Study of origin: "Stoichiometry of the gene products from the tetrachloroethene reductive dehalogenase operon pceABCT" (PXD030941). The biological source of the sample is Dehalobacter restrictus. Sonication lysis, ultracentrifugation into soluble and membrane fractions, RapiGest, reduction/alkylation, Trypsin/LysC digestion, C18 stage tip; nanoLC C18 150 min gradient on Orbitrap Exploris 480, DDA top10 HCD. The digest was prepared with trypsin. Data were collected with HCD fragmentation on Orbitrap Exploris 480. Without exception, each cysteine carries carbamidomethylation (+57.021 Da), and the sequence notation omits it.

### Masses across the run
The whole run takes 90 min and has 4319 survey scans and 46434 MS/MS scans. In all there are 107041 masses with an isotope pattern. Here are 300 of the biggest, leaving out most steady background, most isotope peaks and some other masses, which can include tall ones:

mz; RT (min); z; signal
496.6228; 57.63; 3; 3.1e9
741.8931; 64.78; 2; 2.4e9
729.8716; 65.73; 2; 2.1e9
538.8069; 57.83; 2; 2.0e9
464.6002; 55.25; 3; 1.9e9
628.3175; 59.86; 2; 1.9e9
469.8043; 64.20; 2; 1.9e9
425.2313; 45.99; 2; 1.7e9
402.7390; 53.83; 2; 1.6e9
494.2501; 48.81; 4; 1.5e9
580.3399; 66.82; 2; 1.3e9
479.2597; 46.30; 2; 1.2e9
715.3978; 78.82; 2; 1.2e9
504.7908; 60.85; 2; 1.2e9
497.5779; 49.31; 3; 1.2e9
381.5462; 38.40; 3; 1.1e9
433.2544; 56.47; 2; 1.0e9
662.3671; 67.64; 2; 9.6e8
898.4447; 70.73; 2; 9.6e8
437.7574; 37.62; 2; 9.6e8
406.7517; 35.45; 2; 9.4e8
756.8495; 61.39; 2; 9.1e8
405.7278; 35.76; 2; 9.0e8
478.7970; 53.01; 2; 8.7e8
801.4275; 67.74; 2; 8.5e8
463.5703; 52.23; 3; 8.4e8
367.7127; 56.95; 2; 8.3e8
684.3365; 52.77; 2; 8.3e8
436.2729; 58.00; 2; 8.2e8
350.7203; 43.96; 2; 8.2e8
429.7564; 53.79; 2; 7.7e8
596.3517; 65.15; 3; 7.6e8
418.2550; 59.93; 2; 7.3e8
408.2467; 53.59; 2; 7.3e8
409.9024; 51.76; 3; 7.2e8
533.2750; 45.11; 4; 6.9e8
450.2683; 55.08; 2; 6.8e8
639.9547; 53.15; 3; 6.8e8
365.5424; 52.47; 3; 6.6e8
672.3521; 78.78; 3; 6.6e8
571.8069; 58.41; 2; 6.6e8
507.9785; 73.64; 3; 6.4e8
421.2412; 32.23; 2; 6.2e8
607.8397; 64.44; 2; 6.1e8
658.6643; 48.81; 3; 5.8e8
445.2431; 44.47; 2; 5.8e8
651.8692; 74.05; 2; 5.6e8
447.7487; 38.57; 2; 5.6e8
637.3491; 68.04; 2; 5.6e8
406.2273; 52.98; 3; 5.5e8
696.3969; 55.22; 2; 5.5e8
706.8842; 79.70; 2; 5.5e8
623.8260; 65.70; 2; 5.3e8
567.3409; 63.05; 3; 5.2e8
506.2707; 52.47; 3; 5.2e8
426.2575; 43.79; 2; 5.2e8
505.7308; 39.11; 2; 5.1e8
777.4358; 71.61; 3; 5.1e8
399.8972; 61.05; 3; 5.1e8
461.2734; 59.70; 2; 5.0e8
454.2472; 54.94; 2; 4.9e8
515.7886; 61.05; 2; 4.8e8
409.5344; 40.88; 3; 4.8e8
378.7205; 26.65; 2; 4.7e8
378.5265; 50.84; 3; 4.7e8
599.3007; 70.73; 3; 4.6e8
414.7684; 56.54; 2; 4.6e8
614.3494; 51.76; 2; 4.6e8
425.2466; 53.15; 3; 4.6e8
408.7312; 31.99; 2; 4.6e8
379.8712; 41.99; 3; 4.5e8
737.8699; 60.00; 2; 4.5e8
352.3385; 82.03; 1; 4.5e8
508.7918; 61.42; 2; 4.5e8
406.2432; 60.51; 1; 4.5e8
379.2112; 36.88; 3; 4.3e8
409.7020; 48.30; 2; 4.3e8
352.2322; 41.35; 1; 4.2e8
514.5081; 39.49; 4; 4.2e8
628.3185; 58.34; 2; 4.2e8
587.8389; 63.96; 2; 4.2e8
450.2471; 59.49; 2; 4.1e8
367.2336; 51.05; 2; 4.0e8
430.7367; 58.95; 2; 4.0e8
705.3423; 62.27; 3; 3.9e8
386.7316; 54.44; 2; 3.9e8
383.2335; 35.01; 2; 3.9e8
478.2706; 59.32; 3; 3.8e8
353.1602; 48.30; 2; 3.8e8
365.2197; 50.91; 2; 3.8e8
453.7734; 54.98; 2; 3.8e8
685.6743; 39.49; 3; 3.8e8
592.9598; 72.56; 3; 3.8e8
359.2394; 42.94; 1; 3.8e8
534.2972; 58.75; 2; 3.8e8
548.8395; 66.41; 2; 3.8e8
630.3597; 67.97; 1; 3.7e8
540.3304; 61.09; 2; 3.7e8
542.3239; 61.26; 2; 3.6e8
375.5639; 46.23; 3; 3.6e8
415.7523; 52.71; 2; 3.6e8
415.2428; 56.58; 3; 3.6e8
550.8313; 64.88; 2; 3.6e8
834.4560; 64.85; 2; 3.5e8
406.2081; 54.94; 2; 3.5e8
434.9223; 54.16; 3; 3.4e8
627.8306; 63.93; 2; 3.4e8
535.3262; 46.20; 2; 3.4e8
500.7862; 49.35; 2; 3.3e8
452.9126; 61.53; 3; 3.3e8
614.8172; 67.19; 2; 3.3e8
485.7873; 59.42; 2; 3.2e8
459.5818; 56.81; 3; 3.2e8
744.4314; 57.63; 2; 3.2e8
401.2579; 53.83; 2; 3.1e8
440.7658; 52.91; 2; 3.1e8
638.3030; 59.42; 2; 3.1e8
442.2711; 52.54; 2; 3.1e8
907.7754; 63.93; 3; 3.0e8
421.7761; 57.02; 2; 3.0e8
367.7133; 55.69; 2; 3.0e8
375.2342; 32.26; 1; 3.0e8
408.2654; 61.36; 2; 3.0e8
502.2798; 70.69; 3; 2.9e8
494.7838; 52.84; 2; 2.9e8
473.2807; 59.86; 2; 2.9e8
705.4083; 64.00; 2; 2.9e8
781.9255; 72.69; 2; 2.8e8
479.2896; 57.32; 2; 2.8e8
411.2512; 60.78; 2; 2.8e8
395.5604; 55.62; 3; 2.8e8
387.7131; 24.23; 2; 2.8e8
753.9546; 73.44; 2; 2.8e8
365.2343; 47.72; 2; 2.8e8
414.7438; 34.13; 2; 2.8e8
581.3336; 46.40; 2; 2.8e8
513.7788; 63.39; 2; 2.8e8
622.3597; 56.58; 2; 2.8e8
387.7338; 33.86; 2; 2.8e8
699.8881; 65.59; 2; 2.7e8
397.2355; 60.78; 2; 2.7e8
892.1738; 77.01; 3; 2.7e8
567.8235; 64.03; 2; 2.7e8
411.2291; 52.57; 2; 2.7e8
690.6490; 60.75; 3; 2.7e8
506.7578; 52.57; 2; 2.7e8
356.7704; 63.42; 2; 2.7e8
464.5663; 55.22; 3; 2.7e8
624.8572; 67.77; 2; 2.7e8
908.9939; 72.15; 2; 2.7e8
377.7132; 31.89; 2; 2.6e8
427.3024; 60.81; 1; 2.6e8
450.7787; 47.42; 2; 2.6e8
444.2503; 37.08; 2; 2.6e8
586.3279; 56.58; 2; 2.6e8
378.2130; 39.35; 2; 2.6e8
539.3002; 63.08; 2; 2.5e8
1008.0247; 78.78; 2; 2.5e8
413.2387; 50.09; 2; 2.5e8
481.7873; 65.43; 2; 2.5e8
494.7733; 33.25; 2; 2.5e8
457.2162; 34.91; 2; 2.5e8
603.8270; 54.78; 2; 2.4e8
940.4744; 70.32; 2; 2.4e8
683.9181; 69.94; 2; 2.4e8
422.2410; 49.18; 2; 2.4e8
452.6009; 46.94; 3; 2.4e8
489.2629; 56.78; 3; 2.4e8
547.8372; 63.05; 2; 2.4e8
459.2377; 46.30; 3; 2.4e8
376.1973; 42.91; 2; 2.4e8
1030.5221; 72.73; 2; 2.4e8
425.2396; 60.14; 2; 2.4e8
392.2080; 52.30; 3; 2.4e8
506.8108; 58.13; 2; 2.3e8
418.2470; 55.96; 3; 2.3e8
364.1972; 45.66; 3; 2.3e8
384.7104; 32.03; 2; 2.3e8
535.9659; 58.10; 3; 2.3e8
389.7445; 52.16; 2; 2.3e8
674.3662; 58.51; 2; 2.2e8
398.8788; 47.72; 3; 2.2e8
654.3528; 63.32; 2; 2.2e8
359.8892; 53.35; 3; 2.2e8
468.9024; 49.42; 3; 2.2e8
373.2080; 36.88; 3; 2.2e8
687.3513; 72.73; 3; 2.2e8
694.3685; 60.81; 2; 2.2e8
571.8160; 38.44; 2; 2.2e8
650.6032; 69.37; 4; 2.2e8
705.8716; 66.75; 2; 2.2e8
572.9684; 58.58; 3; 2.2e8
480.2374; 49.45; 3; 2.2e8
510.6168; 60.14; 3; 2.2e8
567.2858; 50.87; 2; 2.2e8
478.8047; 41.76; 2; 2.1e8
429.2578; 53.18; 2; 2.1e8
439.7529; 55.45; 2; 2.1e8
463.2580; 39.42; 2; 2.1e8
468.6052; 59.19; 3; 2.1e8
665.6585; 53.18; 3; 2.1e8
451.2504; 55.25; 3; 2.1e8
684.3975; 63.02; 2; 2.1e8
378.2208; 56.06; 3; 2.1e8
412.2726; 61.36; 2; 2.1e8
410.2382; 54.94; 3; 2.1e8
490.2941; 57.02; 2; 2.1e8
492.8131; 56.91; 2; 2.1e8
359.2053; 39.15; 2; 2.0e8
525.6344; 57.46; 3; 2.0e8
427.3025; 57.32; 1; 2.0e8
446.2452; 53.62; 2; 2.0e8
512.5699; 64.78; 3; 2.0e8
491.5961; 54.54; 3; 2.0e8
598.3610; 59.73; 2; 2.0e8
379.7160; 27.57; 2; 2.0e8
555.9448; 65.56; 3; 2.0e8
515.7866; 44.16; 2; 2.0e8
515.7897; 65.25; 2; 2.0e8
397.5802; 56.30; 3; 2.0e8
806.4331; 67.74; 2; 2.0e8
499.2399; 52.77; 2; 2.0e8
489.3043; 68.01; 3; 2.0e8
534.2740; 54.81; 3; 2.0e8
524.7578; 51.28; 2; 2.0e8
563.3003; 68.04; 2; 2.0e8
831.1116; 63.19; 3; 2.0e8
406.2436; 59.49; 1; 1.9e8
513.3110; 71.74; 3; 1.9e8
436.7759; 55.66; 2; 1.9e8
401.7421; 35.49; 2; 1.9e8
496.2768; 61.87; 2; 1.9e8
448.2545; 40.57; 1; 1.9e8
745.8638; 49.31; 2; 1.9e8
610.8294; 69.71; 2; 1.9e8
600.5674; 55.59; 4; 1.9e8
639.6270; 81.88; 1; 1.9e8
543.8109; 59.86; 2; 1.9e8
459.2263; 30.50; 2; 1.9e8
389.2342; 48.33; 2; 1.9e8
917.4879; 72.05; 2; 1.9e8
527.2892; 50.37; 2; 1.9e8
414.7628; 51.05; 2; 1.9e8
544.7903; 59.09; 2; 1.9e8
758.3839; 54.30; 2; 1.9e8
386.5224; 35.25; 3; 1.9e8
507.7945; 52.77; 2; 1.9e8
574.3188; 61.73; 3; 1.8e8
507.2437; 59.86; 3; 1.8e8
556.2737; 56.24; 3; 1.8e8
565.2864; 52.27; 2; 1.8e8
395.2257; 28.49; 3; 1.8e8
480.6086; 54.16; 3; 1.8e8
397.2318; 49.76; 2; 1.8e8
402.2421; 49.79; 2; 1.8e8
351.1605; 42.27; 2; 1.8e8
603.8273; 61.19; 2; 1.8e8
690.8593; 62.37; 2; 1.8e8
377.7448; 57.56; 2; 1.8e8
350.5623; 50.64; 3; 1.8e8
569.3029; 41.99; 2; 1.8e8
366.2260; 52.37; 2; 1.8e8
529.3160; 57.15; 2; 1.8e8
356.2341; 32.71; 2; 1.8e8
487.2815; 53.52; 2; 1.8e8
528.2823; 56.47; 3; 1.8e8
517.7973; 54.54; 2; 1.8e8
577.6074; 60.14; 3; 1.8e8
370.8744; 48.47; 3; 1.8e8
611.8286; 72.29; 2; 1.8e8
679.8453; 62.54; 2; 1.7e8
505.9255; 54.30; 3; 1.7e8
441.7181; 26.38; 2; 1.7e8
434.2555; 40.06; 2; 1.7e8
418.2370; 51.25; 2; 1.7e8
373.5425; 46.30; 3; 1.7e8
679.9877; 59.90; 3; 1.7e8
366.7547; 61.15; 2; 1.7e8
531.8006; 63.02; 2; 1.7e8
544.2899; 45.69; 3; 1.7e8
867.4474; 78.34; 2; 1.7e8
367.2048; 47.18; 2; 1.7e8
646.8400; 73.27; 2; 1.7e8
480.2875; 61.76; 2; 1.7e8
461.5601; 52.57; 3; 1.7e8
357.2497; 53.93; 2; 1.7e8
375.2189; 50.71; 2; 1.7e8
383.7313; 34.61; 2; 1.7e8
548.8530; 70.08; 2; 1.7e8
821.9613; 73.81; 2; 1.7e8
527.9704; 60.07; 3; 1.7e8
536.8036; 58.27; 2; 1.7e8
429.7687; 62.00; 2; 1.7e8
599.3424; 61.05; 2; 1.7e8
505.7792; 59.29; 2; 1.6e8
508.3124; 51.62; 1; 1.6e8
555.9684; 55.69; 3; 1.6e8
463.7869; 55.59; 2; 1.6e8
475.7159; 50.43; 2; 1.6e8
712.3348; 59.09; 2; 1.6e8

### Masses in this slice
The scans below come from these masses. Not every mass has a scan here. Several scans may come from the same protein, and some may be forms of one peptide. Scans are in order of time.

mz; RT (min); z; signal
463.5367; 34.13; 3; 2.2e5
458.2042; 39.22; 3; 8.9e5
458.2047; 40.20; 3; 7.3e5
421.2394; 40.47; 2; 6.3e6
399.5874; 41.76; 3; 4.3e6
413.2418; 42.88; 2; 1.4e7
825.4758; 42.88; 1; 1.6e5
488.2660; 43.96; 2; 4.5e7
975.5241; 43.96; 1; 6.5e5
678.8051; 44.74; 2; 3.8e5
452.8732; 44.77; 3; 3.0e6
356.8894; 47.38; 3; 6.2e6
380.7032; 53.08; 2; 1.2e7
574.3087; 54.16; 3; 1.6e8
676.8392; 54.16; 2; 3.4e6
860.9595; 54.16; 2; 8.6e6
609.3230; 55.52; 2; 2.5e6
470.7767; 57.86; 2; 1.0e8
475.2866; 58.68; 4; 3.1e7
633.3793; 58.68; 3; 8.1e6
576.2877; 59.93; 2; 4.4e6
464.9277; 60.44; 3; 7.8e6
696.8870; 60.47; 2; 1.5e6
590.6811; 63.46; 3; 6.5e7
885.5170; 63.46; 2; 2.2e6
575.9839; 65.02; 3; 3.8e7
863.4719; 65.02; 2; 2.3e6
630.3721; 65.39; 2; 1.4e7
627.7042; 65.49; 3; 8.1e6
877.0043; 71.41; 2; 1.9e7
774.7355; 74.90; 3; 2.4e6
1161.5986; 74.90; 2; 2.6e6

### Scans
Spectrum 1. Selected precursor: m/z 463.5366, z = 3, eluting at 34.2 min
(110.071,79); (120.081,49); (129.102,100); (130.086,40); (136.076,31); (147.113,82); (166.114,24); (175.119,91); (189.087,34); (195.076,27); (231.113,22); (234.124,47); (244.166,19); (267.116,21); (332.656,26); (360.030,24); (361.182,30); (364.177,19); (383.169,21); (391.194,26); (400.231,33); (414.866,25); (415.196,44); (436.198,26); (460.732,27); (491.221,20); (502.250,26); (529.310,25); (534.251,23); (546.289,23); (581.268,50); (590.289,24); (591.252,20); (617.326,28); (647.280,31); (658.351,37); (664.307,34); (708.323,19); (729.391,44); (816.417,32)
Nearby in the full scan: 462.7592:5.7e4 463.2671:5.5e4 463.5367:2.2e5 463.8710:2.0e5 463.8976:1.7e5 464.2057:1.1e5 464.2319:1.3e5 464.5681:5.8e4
Matched peaks: imm. Y 136.08, y2++ 166.11, y1 175.12
Likeliest peptide: QEM(ox)VM(ox)EYDRR, 0.60
Source protein: Aminotransferase (GQ588_09335, A0A857DJZ7), if the peptide is right

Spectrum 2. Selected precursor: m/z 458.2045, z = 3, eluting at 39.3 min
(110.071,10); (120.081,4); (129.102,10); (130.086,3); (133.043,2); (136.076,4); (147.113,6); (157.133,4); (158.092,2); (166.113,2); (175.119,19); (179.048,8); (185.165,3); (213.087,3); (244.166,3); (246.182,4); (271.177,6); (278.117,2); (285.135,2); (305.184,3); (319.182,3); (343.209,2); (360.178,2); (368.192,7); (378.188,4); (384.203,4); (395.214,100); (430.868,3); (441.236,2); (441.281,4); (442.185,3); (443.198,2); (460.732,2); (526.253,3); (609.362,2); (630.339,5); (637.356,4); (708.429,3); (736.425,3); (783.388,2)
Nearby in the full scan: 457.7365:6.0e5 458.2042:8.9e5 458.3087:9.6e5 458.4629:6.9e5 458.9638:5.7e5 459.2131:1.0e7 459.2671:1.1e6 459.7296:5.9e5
Matched peaks: imm. Y 136.08, y1-NH3 158.09, y2++ 166.11, y1 175.12, y6++ 443.20
Likeliest peptide: QEMVM(ox)EYDRR, 0.85
Source protein: Aminotransferase (GQ588_09335, A0A857DJZ7)

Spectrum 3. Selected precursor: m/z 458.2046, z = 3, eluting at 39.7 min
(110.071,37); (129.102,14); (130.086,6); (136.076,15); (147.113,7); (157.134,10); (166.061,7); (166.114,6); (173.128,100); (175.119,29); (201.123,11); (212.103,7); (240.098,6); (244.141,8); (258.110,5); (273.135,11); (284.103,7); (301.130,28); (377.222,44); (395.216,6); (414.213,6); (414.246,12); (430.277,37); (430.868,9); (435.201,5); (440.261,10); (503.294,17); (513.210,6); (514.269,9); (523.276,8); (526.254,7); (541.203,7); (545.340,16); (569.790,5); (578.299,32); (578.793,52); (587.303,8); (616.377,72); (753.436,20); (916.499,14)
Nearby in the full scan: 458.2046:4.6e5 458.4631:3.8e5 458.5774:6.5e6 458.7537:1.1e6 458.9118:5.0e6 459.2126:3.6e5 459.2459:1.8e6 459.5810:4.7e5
Matched peaks: imm. Y 136.08, y2++ 166.11, y1 175.12, b2-H2O 240.10, b2 258.11, y6++ 435.20
Likeliest peptide: QEM(ox)VMEYDRR, 0.75; QEMVM(ox)EYDRR, 0.15
Source protein: Aminotransferase (GQ588_09335, A0A857DJZ7)
Probable second peptide in the scan: SLQEYHAEIKR [z=3] - b2 201.12, y4 545.34, y5 616.38, y6 753.44, y7 916.50

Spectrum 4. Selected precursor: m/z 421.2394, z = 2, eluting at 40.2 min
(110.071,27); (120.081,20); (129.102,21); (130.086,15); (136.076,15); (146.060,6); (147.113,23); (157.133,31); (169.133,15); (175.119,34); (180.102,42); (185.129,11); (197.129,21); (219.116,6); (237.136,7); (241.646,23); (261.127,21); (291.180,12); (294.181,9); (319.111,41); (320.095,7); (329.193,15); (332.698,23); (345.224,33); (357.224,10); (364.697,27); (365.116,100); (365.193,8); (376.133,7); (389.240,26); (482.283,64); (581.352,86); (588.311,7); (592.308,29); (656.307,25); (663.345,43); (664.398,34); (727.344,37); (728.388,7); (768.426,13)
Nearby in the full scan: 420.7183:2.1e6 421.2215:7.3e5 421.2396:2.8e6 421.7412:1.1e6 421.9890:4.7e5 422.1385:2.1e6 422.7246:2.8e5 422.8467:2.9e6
Matched peaks: imm. H 110.07, y1 175.12, b2-CH4SO 197.13, y4++ 241.65, b2 261.13, y5++ 291.18, y6-CH4SO++ 332.70, y3 345.22, y6++ 364.70, prec-CH4SO++ 389.24, y4 482.28, y5 581.35, y6 728.39
Likeliest peptide: IM(ox)VHGLR, 0.99
Source protein: Aminotransferase (GQ588_09335, A0A857DJZ7)

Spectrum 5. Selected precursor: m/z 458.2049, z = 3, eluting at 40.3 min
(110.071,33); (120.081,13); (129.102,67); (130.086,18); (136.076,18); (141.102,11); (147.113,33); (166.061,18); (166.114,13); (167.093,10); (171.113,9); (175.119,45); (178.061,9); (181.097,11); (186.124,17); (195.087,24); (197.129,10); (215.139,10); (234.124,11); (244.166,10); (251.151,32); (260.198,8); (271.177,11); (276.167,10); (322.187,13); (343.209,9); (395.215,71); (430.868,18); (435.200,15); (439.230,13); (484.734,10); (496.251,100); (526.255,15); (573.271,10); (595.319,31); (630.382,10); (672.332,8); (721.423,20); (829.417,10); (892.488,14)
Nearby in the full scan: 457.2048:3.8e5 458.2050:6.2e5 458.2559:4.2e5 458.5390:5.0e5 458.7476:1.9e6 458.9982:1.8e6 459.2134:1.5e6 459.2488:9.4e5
Matched peaks: imm. Y 136.08, y2++ 166.11, y1 175.12, y6++ 435.20, y7++ 484.73
Likeliest peptide: QEM(ox)VMEYDRR, 0.90
Source protein: Aminotransferase (GQ588_09335, A0A857DJZ7)
Probable second peptide in the scan: IHASSGTTGKPTVVGYTR [z=4] - b2 251.15, y2 276.17, b3 322.19, y3 439.23, b5 496.25, y5 595.32, y8 892.49

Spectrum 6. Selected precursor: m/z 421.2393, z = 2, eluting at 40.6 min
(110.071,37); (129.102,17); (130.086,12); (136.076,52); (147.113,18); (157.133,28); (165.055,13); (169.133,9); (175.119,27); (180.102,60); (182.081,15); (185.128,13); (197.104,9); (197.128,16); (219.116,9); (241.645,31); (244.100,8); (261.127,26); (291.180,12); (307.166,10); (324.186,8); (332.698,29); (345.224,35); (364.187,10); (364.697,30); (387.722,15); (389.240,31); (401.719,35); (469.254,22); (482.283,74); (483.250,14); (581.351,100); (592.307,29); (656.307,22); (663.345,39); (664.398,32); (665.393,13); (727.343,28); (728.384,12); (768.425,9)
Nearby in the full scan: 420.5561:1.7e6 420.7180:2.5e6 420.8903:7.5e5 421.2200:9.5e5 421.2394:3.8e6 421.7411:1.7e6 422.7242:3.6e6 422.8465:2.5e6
Same precursor as scan 4 and at about the same time. Recurring here: that scan's y1, y3, y4, y4++, y5, y5++, y6 and y6++.
Matched peaks: imm. H 110.07, y1 175.12, b2-CH4SO 197.13, y4++ 241.65, b2 261.13, y5++ 291.18, y6-CH4SO++ 332.70, y3 345.22, y6++ 364.70, prec-CH4SO++ 389.24, y4 482.28, y5 581.35, y6 728.38
Likeliest peptide: IM(ox)VHGLR, 0.99
Source protein: Aminotransferase (GQ588_09335, A0A857DJZ7)

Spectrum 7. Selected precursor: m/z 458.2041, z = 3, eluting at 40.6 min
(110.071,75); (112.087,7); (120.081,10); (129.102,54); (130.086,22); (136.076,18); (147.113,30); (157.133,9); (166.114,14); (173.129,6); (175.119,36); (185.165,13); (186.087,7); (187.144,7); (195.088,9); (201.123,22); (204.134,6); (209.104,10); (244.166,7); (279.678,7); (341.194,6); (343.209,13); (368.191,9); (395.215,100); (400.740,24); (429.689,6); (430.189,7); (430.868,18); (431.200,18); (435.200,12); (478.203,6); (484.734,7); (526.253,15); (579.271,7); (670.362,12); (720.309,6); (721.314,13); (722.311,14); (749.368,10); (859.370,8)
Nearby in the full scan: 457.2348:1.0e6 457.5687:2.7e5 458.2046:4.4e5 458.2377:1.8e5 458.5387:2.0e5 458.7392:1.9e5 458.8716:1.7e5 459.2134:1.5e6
Same precursor as scan 5 and at about the same time. Shared peaks include that scan's y1, y2++, y6++ and y7++.
Matched peaks: imm. R-NH3 112.09, imm. Y 136.08, y2++ 166.11, y1 175.12, y6++ 435.20, y7++ 484.73, y5-NH3 721.31
Likeliest peptide: QEM(ox)VMEYDRR, 0.90
Source protein: Aminotransferase (GQ588_09335, A0A857DJZ7)

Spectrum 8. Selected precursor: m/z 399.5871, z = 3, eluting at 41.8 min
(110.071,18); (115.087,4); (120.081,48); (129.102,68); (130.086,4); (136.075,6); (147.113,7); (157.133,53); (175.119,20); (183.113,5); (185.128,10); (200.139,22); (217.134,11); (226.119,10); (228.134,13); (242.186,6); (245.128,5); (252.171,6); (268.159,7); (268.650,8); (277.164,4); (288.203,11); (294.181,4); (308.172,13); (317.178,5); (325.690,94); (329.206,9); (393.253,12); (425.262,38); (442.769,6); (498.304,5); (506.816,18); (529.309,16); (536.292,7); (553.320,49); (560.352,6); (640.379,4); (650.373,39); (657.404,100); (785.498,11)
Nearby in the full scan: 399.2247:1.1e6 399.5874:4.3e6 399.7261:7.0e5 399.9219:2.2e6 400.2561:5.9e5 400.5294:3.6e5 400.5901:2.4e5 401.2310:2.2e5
Matched peaks: y1-H2O 129.10, y1-NH3 130.09, y1 147.11, a2 157.13, b2 185.13, y3-NH3++ 200.14, y6++ 329.21, y7++ 393.25, y9-NH3++ 498.30, y9++ 506.82, y5 560.35, y6-NH3 640.38, y6 657.40, y7 785.50
Likeliest peptide: ALNLKPSGIRK, 0.99
Source protein: Aminotransferase (GQ588_09335, A0A857DJZ7)

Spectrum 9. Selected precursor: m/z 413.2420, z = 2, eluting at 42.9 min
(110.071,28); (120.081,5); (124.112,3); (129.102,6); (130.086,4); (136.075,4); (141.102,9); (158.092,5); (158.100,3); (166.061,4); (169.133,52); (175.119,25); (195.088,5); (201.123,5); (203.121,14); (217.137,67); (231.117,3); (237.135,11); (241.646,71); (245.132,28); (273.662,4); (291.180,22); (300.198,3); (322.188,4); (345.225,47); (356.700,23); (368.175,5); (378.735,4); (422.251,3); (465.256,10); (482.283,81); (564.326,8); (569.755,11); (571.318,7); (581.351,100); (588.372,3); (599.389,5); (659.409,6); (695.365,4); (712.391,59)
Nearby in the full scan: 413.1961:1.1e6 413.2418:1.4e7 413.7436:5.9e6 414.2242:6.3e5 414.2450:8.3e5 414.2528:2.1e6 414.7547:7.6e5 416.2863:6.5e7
Compared with scan 6, the neutral mass is about 15.99 Da lighter. The peaks in common include that scan's y1, y3, y4, y4++, y5 and y5++. Moved by the same mass, divided by the ion's charge: scan 6's b2 to 245.13, y6 to 712.39, y6++ to 356.70.
Matched peaks: imm. H 110.07, y1-NH3 158.09, y1 175.12, int HG 195.09, int MV-CO 203.12, a2 217.14, int MV 231.12, int VH 237.14, y4++ 241.65, b2 245.13, y5++ 291.18, y3 345.23, y6++ 356.70, int MVH 368.18, y4-NH3 465.26, y4 482.28, y5-NH3 564.33, y5 581.35, y6-NH3 695.37, y6 712.39
Likeliest peptide: IMVHGLR, 0.95
Source protein: Aminotransferase (GQ588_09335, A0A857DJZ7)

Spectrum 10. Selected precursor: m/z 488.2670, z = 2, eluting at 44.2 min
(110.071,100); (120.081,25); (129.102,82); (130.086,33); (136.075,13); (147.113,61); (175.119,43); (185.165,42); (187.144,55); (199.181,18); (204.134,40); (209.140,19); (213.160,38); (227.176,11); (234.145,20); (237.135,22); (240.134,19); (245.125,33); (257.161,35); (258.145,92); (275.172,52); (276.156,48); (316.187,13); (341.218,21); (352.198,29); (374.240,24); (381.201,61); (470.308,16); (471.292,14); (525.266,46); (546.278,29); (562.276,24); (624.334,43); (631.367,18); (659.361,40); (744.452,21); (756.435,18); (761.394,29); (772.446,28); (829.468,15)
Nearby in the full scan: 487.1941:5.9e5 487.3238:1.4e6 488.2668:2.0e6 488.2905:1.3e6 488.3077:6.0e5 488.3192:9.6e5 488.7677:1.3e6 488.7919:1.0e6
Matched peaks: imm. H 110.07, imm. F 120.08, y1-H2O 129.10, y1-NH3 130.09, y1 147.11, a2 187.14, y2 234.15, b3 352.20, y7++ 381.20, y5 525.27, y6 624.33, y7 761.39
Likeliest peptide: TLHVSGFSK, 0.99
Source protein: Aminotransferase (GQ588_09335, A0A857DJZ7)

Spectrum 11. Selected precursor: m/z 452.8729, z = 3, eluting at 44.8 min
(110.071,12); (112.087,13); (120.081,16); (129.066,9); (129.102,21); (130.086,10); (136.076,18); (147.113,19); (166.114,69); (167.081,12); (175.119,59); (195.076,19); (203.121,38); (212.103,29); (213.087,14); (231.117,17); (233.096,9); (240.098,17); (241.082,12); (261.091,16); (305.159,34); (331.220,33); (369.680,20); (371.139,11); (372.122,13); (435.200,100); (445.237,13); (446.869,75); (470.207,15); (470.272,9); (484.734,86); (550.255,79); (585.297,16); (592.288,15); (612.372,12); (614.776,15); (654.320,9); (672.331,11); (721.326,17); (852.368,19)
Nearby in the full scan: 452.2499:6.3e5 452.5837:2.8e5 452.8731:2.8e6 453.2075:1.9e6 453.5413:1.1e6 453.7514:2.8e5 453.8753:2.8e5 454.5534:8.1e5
Compared with scan 7, the neutral mass is about 15.99 Da lighter. The peaks in common include that scan's y1, y2++, y6++ and y7++.
Matched peaks: imm. R-NH3 112.09, imm. Y 136.08, y2++ 166.11, y1 175.12, int MV-CO 203.12, int MV 231.12, int EM-CO 233.10, b2-H2O 240.10, b2-NH3 241.08, int EM 261.09, y4++ 305.16, y2 331.22, y5++ 369.68, b3-H2O 371.14, b3-NH3 372.12, y6++ 435.20, prec-H2O+++ 446.87, b4-H2O 470.21, y7++ 484.73, y8++ 550.26, y4-NH3 592.29, y9++ 614.78, y5-NH3 721.33, y6-NH3 852.37
Likeliest peptide: QEMVMEYDRR, 0.99
Source protein: Aminotransferase (GQ588_09335, A0A857DJZ7)

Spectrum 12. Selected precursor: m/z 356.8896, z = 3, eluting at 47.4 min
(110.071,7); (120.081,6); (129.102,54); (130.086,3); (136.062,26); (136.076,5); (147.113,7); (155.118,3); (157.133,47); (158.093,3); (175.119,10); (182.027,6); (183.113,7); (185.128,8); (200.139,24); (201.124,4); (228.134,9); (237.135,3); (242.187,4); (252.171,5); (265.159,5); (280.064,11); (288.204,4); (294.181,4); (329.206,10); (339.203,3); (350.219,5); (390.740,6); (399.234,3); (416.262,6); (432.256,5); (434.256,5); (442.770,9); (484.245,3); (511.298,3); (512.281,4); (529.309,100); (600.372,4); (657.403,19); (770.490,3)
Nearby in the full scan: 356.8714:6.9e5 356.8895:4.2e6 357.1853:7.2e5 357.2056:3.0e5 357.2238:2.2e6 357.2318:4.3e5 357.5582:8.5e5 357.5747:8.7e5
Against scan 8, the neutral mass is about 128.09 Da lighter. The peaks in common include scan 8's b2. Moved by the same mass, divided by the ion's charge: scan 8's y5 to 432.26 (y4 here), y6 to 529.31 (y5 here), y6++ to 265.16 (y5++ here), y7 to 657.40 (y6 here), y7++ to 329.21 (y6++ here).
Matched peaks: a2 157.13, y1-NH3 158.09, y1 175.12, b2 185.13, int LN-CO 200.14, int LN 228.13, int LK 242.19, y5++ 265.16, y2 288.20, y6++ 329.21, y4 432.26, y8-NH3++ 434.26, y8++ 442.77, y5-H2O 511.30, y5-NH3 512.28, y5 529.31, y6 657.40, y7 770.49
Likeliest peptide: ALNLKPSGIR, 0.99
Source protein: Aminotransferase (GQ588_09335, A0A857DJZ7)

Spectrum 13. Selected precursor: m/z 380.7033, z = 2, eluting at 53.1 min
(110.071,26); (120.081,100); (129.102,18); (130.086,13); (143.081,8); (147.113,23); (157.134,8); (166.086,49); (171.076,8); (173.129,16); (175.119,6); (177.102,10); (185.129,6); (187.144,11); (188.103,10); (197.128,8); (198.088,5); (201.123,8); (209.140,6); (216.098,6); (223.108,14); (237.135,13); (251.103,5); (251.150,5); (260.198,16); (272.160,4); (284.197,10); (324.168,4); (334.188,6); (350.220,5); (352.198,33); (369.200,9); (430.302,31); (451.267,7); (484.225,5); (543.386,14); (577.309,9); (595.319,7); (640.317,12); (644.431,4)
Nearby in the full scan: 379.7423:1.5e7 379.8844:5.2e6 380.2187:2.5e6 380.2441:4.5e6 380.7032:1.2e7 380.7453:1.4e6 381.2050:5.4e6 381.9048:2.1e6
Matched peaks: imm. H 110.07, imm. F 120.08, y1 166.09, a2 187.14, b2-H2O 197.13, int HV-CO 209.14, y2 223.11, int HV 237.14, int LH 251.15, int HVS 324.17, b3-H2O 334.19, int LHV 350.22, b3 352.20, b4 451.27, b6-H2O 577.31, b6 595.32
Likeliest peptide: TLHVSGF, 0.90
Source protein: Aminotransferase (GQ588_09335, A0A857DJZ7)

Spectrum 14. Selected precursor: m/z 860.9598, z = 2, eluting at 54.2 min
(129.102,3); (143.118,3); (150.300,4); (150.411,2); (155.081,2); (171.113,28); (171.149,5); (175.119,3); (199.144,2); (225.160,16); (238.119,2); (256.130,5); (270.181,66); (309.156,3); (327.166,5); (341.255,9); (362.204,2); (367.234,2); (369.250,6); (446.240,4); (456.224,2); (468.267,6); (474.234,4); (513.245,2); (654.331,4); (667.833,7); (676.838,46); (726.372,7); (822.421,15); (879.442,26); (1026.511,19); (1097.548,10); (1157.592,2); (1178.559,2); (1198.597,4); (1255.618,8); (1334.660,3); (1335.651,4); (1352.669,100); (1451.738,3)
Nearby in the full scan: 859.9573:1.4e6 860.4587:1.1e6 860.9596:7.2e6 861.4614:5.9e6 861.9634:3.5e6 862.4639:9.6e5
Matched peaks: a2 143.12, int PG 155.08, b2 171.11, int VV-CO 171.15, y1 175.12, int VV 199.14, int PGT-H2O 238.12, int PGT 256.13, b3 270.18, int PGTA 327.17, a4 341.26, int AVVP 367.23, b4 369.25, y4 468.27, int PGTAF 474.23, y6 654.33, y14-H2O++ 667.83, y14++ 676.84, y15++ 726.37, y8 822.42, y9 879.44, y10 1026.51, y11 1097.55, y12 1198.60, y13 1255.62, y14-H2O 1334.66, y14-NH3 1335.65, y14 1352.67, y15 1451.74
Likeliest peptide: VAVVPGTAFGPAGEGHVR, 0.99
Source protein: Aminotransferase (GQ588_09335, A0A857DJZ7)

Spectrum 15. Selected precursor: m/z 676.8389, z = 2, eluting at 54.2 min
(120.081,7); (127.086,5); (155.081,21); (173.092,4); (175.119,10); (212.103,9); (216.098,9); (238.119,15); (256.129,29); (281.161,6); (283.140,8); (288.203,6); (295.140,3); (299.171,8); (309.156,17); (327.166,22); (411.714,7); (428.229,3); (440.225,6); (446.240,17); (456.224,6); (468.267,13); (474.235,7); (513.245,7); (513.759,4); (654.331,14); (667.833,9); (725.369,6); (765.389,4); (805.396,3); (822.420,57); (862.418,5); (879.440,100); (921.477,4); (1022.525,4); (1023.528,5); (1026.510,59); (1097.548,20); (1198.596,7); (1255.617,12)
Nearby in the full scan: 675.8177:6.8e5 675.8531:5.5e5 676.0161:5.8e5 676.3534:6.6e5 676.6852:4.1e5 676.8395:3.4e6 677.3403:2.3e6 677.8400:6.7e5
Compared with scan 14, the neutral mass is about 368.24 Da lighter. The two peak together, so the shorter may have broken off the longer in the ion source. Shared peaks include scan 14's y4, y6, y8, y9, y10, y11, y12 and y13.
Matched peaks: imm. F 120.08, a2 127.09, b2 155.08, int TA 173.09, y1 175.12, b3-H2O 238.12, b3 256.13, int GPAG 283.14, a4 299.17, b4-H2O 309.16, b4 327.17, y8++ 411.71, y9++ 440.23, a5 446.24, b5-H2O 456.22, y4 468.27, b5 474.24, b6-H2O 513.25, y10++ 513.76, y6 654.33, prec-H2O++ 667.83, y7 725.37, y8-NH3 805.40, y8 822.42, y9-NH3 862.42, y9 879.44, y10 1026.51, y11 1097.55, y12 1198.60, y13 1255.62
Likeliest peptide: PGTAFGPAGEGHVR, 0.99
Source protein: Aminotransferase (GQ588_09335, A0A857DJZ7)

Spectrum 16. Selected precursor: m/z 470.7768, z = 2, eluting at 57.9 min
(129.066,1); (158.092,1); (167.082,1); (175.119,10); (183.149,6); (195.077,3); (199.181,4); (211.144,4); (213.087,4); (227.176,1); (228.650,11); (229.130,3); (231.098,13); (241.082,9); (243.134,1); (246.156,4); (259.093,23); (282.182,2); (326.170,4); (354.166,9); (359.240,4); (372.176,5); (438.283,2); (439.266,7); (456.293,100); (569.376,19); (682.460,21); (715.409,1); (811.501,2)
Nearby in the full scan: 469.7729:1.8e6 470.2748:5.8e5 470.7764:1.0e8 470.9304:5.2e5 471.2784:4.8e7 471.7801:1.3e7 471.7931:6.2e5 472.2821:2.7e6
Matched peaks: y1-NH3 158.09, y1 175.12, int LP-CO 183.15, int LL-CO 199.18, int LP 211.14, int LL 227.18, y4++ 228.65, y2-NH3 229.13, a2 231.10, b2-H2O 241.08, int EL 243.13, y2 246.16, b2 259.09, int PIA 282.18, b3-H2O 354.17, y3 359.24, b3 372.18, y4-H2O 438.28, y4-NH3 439.27, y4 456.29, y5 569.38, y6 682.46, y7 811.50
Likeliest peptide: EELLPIAR, 0.99
Source protein: Aminotransferase (GQ588_09335, A0A857DJZ7)

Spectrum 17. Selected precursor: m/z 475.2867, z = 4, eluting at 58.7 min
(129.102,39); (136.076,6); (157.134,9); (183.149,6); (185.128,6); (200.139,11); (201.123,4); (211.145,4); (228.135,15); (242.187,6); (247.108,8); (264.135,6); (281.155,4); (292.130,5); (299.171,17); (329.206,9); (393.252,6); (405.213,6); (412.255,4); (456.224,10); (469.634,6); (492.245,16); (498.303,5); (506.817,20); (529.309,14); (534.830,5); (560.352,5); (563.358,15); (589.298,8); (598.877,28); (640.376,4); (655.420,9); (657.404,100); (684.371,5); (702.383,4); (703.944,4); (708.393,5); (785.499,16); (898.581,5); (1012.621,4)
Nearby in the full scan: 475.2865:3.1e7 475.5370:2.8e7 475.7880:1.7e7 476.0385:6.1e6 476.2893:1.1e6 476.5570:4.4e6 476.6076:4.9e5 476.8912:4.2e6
Against scan 8, the neutral mass is about 701.38 Da heavier. Recurring here: scan 8's y5, y6, y6++, y7, y7++ and y9++.
Matched peaks: y1-H2O 129.10, imm. Y 136.08, int LA-CO 157.13, int PL-CO 183.15, int LA 185.13, y3-NH3++ 200.14, int LS 201.12, int PL 211.15, int LN 228.14, int LK 242.19, a2 264.14, b2 292.13, int ALN 299.17, y6++ 329.21, y7++ 393.25, b3 405.21, int LALN 412.26, y13+++ 469.63, b4 492.25, y9-NH3++ 498.30, y9++ 506.82, y5 560.35, y10++ 563.36, b5 589.30, y11++ 598.88, y6-NH3 640.38, y12++ 655.42, y6 657.40, b6-H2O 684.37, b6 702.38, y13++ 703.94, y7 785.50, y8 898.58, y9 1012.62
Likeliest peptide: QYLSPLALNLKPSGIRK, 0.99
Source protein: Aminotransferase (GQ588_09335, A0A857DJZ7)

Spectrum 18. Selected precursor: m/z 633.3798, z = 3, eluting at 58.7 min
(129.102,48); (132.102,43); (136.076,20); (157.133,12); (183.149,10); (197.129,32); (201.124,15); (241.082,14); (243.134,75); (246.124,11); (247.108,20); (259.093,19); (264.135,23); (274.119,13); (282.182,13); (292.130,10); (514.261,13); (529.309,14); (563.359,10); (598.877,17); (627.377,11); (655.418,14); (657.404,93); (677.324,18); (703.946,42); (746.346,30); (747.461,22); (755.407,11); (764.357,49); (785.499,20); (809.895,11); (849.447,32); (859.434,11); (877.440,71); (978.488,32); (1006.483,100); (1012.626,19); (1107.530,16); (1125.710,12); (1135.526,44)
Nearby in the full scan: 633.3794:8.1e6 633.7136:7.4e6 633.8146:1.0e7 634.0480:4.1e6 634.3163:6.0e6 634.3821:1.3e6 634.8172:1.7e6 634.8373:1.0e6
Same neutral mass as scan 17, in a different charge state and at about the same time. The peaks in common include scan 17's b2, y6, y7, y9, y10++, y11++, y12++ and y13++.
Matched peaks: y1-H2O 129.10, imm. Y 136.08, a2 264.14, b2-H2O 274.12, int PLA 282.18, b2 292.13, y10++ 563.36, y11++ 598.88, prec-H2O+++ 627.38, y12++ 655.42, y6 657.40, y13++ 703.95, y14++ 747.46, b7-H2O 755.41, y7 785.50, y9 1012.63, y10 1125.71
Likeliest peptide: QYLSPLALNLKPSGIRK, 0.99
Source protein: Aminotransferase (GQ588_09335, A0A857DJZ7)

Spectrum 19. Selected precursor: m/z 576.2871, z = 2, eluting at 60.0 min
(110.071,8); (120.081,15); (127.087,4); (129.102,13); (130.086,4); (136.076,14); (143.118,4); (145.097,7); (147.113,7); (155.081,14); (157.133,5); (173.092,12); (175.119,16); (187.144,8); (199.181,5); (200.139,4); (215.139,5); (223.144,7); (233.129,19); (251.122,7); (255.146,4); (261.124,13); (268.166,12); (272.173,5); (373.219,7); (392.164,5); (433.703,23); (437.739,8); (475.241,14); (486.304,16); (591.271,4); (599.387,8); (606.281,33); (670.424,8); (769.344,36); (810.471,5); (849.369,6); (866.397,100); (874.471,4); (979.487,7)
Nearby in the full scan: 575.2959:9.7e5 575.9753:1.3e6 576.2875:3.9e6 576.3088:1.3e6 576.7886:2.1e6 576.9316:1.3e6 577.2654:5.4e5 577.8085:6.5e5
Matched peaks: imm. Y 136.08, a2 145.10, b2-H2O 155.08, b2 173.09, y1 175.12, int TL-CO 187.14, int TL 215.14, int PY-CO 233.13, int PY 261.12, b3-H2O 268.17, int PYM 392.16, y6++ 433.70, y3 475.24, y4 606.28, y5 769.34, y6-NH3 849.37, y6 866.40, y7 979.49
Likeliest peptide: ATLPYMWNR, 0.99
Source protein: Aminotransferase (GQ588_09335, A0A857DJZ7)

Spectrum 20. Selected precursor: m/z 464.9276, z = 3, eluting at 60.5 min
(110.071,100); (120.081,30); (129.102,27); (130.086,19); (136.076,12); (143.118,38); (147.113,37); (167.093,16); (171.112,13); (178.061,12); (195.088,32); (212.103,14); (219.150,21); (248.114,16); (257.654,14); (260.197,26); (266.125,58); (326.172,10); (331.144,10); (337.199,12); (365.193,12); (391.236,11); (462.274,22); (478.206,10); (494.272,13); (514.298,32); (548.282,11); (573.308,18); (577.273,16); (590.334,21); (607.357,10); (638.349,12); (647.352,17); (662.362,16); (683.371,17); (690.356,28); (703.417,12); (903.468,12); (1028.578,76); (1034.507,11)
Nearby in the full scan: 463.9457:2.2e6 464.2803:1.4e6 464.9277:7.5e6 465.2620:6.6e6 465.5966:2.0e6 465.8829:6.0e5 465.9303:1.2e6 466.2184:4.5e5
Matched peaks: imm. H 110.07, y1-H2O 129.10, y1-NH3 130.09, a2 143.12, y1 147.11, int GH-CO 167.09, b2 171.11, int GH 195.09, y2 260.20, int AGH 266.13, int PDL 326.17, int QAM 331.14, a4 337.20, b4 365.19, y3 391.24, y4 462.27, y5-NH3 573.31, b6 577.27, y5 590.33, y12-H2O++ 638.35, y12++ 647.35, a7 662.36, b7 690.36, y6 703.42, y9 1028.58
Likeliest peptide: VAGHPDLIQAMLK, 0.99
Source protein: Aminotransferase (GQ588_09335, A0A857DJZ7)

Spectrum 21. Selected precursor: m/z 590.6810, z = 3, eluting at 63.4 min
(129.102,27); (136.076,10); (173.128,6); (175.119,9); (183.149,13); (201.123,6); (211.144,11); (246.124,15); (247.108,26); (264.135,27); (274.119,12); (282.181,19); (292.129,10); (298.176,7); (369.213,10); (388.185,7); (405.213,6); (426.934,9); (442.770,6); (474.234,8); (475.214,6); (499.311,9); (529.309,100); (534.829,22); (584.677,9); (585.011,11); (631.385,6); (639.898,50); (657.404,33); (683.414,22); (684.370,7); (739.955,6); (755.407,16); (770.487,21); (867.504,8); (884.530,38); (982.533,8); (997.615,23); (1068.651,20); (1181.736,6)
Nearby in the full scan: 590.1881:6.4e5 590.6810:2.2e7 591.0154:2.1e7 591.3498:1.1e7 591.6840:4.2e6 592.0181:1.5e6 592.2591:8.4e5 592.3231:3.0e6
Against scan 18, the neutral mass is about 128.10 Da lighter. Shared peaks include scan 18's b2. Shifted by that mass, divided by the ion's charge: scan 18's y6 to 529.31 (y5 here), y7 to 657.40 (y6 here), y9 to 884.53 (y8 here), y10 to 997.62 (y9 here), y10++ to 499.31 (y9++ here).
Matched peaks: imm. Y 136.08, int LS-CO 173.13, y1 175.12, int PL-CO 183.15, int LS 201.12, int PL 211.14, a2 264.14, b2-H2O 274.12, int PLA 282.18, b2 292.13, int LSP 298.18, int SPLA 369.21, b3-NH3 388.19, b3 405.21, y8++ 442.77, b4-H2O 474.23, b4-NH3 475.21, y9++ 499.31, y5 529.31, y10++ 534.83, prec-H2O+++ 584.68, prec-H2O+++ 13C 585.01, y12-NH3++ 631.39, y12++ 639.90, y6 657.40, y13++ 683.41, b6-H2O 684.37, y14++ 739.96, b7-H2O 755.41, y7 770.49, y8-NH3 867.50, y8 884.53, b9-H2O 982.53, y9 997.62, y10 1068.65, y11 1181.74
Likeliest peptide: QYLSPLALNLKPSGIR, 0.99
Source protein: Aminotransferase (GQ588_09335, A0A857DJZ7)

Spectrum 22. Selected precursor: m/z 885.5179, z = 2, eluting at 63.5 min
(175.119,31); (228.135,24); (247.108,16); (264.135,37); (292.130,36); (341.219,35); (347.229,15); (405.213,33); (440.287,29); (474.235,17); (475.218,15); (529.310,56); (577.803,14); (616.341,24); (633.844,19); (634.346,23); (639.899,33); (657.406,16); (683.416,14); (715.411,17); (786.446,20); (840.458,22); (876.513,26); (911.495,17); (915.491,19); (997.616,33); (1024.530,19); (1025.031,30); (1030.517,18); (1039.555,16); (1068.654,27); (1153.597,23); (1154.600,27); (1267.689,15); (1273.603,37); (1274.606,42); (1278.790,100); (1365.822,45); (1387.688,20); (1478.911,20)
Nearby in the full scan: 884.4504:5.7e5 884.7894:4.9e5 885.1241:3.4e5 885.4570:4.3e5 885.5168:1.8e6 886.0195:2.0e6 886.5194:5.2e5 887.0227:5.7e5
Same neutral mass as scan 21, at another charge and at about the same time. The peaks in common include that scan's b3, y1, y5, y6, y9, y10, y12++ and y13++.
Matched peaks: y1 175.12, int LN 228.14, a2 264.14, b2 292.13, int LNL 341.22, b3 405.21, b4-H2O 474.24, b4-NH3 475.22, y5 529.31, y12++ 639.90, y6 657.41, y13++ 683.42, prec-H2O++ 876.51, y9 997.62, y10 1068.65, y12 1278.79, y13 1365.82, y14 1478.91
Likeliest peptide: QYLSPLALNLKPSGIR, 0.99
Source protein: Aminotransferase (GQ588_09335, A0A857DJZ7)
Probable second peptide in the scan: RILAQEEAQNLIDQDEAVQEAIR [z=3] - y5 616.34, y6 715.41, y7 786.45, b7 840.46, b8 911.50, y8 915.49, y9 1030.52, b9 1039.56, b10 1153.60, y11 1273.60

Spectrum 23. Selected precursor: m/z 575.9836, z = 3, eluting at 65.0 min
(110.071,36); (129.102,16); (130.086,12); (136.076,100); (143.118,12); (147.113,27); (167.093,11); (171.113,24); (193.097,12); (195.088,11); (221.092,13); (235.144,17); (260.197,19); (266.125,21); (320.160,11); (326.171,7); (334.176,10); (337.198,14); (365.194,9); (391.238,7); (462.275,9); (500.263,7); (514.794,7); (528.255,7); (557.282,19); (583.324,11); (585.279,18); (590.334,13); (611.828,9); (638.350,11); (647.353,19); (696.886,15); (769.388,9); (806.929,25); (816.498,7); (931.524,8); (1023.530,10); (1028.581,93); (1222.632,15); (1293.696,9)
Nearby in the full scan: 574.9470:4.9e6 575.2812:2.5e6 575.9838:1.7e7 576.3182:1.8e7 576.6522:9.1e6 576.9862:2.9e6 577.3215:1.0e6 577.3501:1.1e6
Compared with scan 20, this peptide measures about 333.17 Da heavier. Recurring here: scan 20's y1, y2, y3, y4, y5, y9 and y12++. Moved by the same mass: that scan's b7 to 1023.53 (b10 here).
Matched peaks: imm. H 110.07, y1-H2O 129.10, y1-NH3 130.09, imm. Y 136.08, a2 143.12, y1 147.11, int GH-CO 167.09, b2 171.11, int GY-CO 193.10, int GH 195.09, int GY 221.09, y2 260.20, int AGH 266.13, int GYV 320.16, int PDL 326.17, b3 334.18, int VAGH 365.19, y3 391.24, y4 462.28, y9++ 514.79, y10++ 583.32, y5 590.33, y12-H2O++ 638.35, y12++ 647.35, y13++ 696.89, y15++ 806.93, y7 816.50, y8 931.52, b10 1023.53, y9 1028.58, y12 1293.70
Likeliest peptide: IGYVAGHPDLIQAMLK, 0.99
Source protein: Aminotransferase (GQ588_09335, A0A857DJZ7)

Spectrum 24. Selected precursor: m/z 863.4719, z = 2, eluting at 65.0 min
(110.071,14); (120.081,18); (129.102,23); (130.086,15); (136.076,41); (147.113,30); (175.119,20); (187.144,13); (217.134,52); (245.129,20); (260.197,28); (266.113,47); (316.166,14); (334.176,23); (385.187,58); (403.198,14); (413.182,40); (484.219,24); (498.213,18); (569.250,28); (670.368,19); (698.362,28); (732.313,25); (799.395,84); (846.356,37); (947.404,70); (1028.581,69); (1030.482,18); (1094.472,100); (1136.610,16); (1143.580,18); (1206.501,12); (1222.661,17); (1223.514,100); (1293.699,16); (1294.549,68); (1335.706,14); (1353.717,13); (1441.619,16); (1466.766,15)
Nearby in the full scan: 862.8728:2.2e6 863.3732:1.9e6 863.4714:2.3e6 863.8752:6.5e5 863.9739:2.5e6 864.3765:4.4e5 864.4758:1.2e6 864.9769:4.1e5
Same neutral mass as scan 23, in a different charge state and at about the same time. Recurring here: scan 23's b3, y1, y2, y9 and y12.
Matched peaks: imm. H 110.07, y1-H2O 129.10, y1-NH3 130.09, imm. Y 136.08, y1 147.11, y2 260.20, b3-H2O 316.17, b3 334.18, a7 670.37, b7 698.36, y9 1028.58, b11 1136.61, y11 1222.66, y12 1293.70, b13 1335.71
Likeliest peptide: IGYVAGHPDLIQAMLK, 0.99
Source protein: Aminotransferase (GQ588_09335, A0A857DJZ7)

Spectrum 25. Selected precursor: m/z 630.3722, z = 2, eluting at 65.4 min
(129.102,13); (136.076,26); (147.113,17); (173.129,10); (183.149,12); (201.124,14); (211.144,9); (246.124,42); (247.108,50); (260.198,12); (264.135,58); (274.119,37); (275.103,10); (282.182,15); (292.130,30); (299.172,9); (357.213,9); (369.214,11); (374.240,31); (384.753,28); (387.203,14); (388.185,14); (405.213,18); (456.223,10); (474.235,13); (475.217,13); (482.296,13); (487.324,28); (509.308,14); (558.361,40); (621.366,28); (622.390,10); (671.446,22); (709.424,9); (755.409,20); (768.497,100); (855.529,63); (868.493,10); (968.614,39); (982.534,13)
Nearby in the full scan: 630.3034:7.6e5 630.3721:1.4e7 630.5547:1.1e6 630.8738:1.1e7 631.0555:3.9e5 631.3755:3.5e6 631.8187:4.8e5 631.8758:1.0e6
Against scan 21, this peptide measures about 510.29 Da lighter. Shared peaks include scan 21's b2 and b3. Shifted by that mass: that scan's y6 to 147.11 (y1 here), y7 to 260.20 (y2 here), y8 to 374.24 (y3 here), y9 to 487.32 (y4 here), y10 to 558.36 (y5 here).
Matched peaks: y1-H2O 129.10, imm. Y 136.08, y1 147.11, int LS-CO 173.13, int PL-CO 183.15, int LS 201.12, int PL 211.14, y2 260.20, a2 264.14, b2-H2O 274.12, b2-NH3 275.10, int PLA 282.18, b2 292.13, int ALN 299.17, y3-NH3 357.21, int SPLA 369.21, y3 374.24, y7++ 384.75, b3-H2O 387.20, b3-NH3 388.19, b3 405.21, b4-H2O 474.24, b4-NH3 475.22, y4 487.32, int PLALN 509.31, y5 558.36, prec-H2O++ 621.37, int PLALNL 622.39, y6 671.45, b7-H2O 755.41, y7 768.50, y8 855.53, b8-H2O 868.49, y9 968.61, b9-H2O 982.53
Likeliest peptide: QYLSPLALNLK, 0.99
Source protein: Aminotransferase (GQ588_09335, A0A857DJZ7)

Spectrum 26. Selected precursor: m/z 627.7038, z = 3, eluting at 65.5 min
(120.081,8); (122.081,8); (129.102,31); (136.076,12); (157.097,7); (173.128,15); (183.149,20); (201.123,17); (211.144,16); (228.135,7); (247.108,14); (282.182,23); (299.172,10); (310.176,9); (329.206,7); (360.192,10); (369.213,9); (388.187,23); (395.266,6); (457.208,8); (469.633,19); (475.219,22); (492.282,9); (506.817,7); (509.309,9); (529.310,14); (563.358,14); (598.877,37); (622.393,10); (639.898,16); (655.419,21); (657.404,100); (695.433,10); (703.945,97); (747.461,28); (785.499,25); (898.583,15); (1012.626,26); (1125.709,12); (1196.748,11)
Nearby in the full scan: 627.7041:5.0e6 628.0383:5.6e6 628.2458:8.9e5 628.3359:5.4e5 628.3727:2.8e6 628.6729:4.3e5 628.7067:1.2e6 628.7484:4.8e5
Relative to scan 18, this peptide measures about 17.03 Da lighter. The peaks in common include scan 18's y7, y9, y10, y10++, y11++, y12++, y13++ and y14++.
Matched peaks: y1-H2O 129.10, imm. Y 136.08, int LS-CO 173.13, int PL-CO 183.15, int LS 201.12, int PL 211.14, int LN 228.14, a2 247.11, int PLA 282.18, int ALN 299.17, y6++ 329.21, a3 360.19, int SPLA 369.21, b3 388.19, int PLAL 395.27, b4-H2O 457.21, b4 475.22, y9++ 506.82, int PLALN 509.31, y10++ 563.36, y11++ 598.88, int PLALNL 622.39, y12++ 655.42, y6 657.40, y13-NH3++ 695.43, y13++ 703.95, y14++ 747.46, y7 785.50, y8 898.58, y9 1012.63, y10 1125.71, y11 1196.75
Likeliest peptide: (pyro)-QYLSPLALNLKPSGIRK, 0.99
Source protein: Aminotransferase (GQ588_09335, A0A857DJZ7)

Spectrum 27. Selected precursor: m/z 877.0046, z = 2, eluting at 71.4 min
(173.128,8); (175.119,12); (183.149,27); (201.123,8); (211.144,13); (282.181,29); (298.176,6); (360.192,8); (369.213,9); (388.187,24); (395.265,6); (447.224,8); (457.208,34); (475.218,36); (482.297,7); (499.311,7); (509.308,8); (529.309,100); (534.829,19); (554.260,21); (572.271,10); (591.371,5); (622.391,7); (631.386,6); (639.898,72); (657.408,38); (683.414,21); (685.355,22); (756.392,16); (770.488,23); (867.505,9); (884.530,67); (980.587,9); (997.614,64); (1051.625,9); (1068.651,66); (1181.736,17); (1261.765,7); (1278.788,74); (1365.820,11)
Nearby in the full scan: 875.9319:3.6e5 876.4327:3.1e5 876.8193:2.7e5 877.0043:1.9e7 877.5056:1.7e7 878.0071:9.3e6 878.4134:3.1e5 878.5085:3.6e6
Relative to scan 21, this peptide measures about 17.03 Da lighter. The peaks in common include that scan's y8, y9, y9++, y10, y10++, y11, y12++ and y13++. Moved by the same mass: scan 21's b3 to 388.19.
Matched peaks: int LS-CO 173.13, y1 175.12, int PL-CO 183.15, int LS 201.12, int PL 211.14, int PLA 282.18, int LSP 298.18, a3 360.19, int SPLA 369.21, b3 388.19, int PLAL 395.27, a4 447.22, b4-H2O 457.21, b4 475.22, y9++ 499.31, int PLALN 509.31, y5 529.31, y10++ 534.83, b5-H2O 554.26, b5 572.27, y11++ 591.37, int PLALNL 622.39, y12-NH3++ 631.39, y12++ 639.90, y6 657.41, y13++ 683.41, b6 685.36, b7 756.39, y7 770.49, y8-NH3 867.51, y8 884.53, y9-NH3 980.59, y9 997.61, y10-NH3 1051.63, y10 1068.65, y11 1181.74, y12-NH3 1261.77, y12 1278.79, y13 1365.82
Likeliest peptide: (pyro)-QYLSPLALNLKPSGIR, 0.99
Source protein: Aminotransferase (GQ588_09335, A0A857DJZ7)

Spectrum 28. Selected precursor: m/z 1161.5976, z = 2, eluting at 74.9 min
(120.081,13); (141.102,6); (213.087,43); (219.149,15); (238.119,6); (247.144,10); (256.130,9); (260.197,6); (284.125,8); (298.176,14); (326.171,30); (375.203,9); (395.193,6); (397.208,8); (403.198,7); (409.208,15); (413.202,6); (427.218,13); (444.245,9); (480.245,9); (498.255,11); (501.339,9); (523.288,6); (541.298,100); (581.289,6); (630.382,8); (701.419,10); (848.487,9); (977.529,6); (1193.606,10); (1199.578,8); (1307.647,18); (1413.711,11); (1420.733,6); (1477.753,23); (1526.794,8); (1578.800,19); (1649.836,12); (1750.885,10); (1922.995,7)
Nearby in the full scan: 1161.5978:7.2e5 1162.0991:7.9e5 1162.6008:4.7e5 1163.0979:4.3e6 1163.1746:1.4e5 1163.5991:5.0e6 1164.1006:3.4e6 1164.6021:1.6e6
Matched peaks: imm. F 120.08, a2 219.15, b2 247.14, y2 260.20, int PDI 326.17, int PDIT 427.22, int PDITA 498.26, y4 501.34, y5 630.38, y6 701.42, y7 848.49, y8 977.53, y10 1193.61, y11 1307.65, y12 1420.73, y13 1477.75, y14 1578.80, y15 1649.84, y16 1750.89
Likeliest peptide: VFPDITATGLNSEEFAEQLLK, 0.99
Source protein: Aminotransferase (GQ588_09335, A0A857DJZ7)

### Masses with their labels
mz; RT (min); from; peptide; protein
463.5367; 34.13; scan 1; QEM(ox)VM(ox)EYDRR (uncertain); Aminotransferase (A0A857DJZ7), if the peptide is right
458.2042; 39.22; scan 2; QEMVM(ox)EYDRR; Aminotransferase (A0A857DJZ7)
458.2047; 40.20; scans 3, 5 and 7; QEM(ox)VMEYDRR; Aminotransferase (A0A857DJZ7)
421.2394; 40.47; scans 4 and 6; IM(ox)VHGLR; Aminotransferase (A0A857DJZ7)
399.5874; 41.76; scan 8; ALNLKPSGIRK; Aminotransferase (A0A857DJZ7)
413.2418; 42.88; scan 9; IMVHGLR; Aminotransferase (A0A857DJZ7)
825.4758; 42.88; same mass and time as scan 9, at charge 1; IMVHGLR; Aminotransferase (A0A857DJZ7)
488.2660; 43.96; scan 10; TLHVSGFSK; Aminotransferase (A0A857DJZ7)
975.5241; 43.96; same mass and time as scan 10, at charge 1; TLHVSGFSK; Aminotransferase (A0A857DJZ7)
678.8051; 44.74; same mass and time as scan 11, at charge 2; QEMVMEYDRR; Aminotransferase (A0A857DJZ7)
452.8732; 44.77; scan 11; QEMVMEYDRR; Aminotransferase (A0A857DJZ7)
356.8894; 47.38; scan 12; ALNLKPSGIR; Aminotransferase (A0A857DJZ7)
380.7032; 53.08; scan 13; TLHVSGF; Aminotransferase (A0A857DJZ7)
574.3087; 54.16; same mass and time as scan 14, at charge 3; VAVVPGTAFGPAGEGHVR; Aminotransferase (A0A857DJZ7)
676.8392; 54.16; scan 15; PGTAFGPAGEGHVR; Aminotransferase (A0A857DJZ7)
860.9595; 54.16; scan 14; VAVVPGTAFGPAGEGHVR; Aminotransferase (A0A857DJZ7)
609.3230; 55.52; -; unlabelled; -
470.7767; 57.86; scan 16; EELLPIAR; Aminotransferase (A0A857DJZ7)
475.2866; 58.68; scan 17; QYLSPLALNLKPSGIRK; Aminotransferase (A0A857DJZ7)
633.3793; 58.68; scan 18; QYLSPLALNLKPSGIRK; Aminotransferase (A0A857DJZ7)
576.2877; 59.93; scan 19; ATLPYMWNR; Aminotransferase (A0A857DJZ7)
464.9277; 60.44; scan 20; VAGHPDLIQAMLK; Aminotransferase (A0A857DJZ7)
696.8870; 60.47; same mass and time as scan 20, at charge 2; VAGHPDLIQAMLK; Aminotransferase (A0A857DJZ7)
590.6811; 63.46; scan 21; QYLSPLALNLKPSGIR; Aminotransferase (A0A857DJZ7)
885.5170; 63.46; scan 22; QYLSPLALNLKPSGIR; Aminotransferase (A0A857DJZ7)
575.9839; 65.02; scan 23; IGYVAGHPDLIQAMLK; Aminotransferase (A0A857DJZ7)
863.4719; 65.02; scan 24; IGYVAGHPDLIQAMLK; Aminotransferase (A0A857DJZ7)
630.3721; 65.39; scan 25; QYLSPLALNLK; Aminotransferase (A0A857DJZ7)
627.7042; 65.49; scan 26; (pyro)-QYLSPLALNLKPSGIRK; Aminotransferase (A0A857DJZ7)
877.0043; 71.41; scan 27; (pyro)-QYLSPLALNLKPSGIR; Aminotransferase (A0A857DJZ7)
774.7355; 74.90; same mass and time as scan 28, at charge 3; VFPDITATGLNSEEFAEQLLK; Aminotransferase (A0A857DJZ7)
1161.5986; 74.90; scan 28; VFPDITATGLNSEEFAEQLLK; Aminotransferase (A0A857DJZ7)

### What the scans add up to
- Scans 2, 3, 4, 5, 6, 7, 8, 9, 10, 11, 12, 13, 14, 15, 16, 17, 18, 19, 20, 21, 22, 23, 24, 25, 26, 27 and 28: 16 peptides of Aminotransferase (GQ588_09335, A0A857DJZ7). These scans cover residues 3-19, 182-189, 217-234, 243-258, 287-296, 299-305, 320-340 and 344-361 of its 387 residues. Scan 1 may belong here too.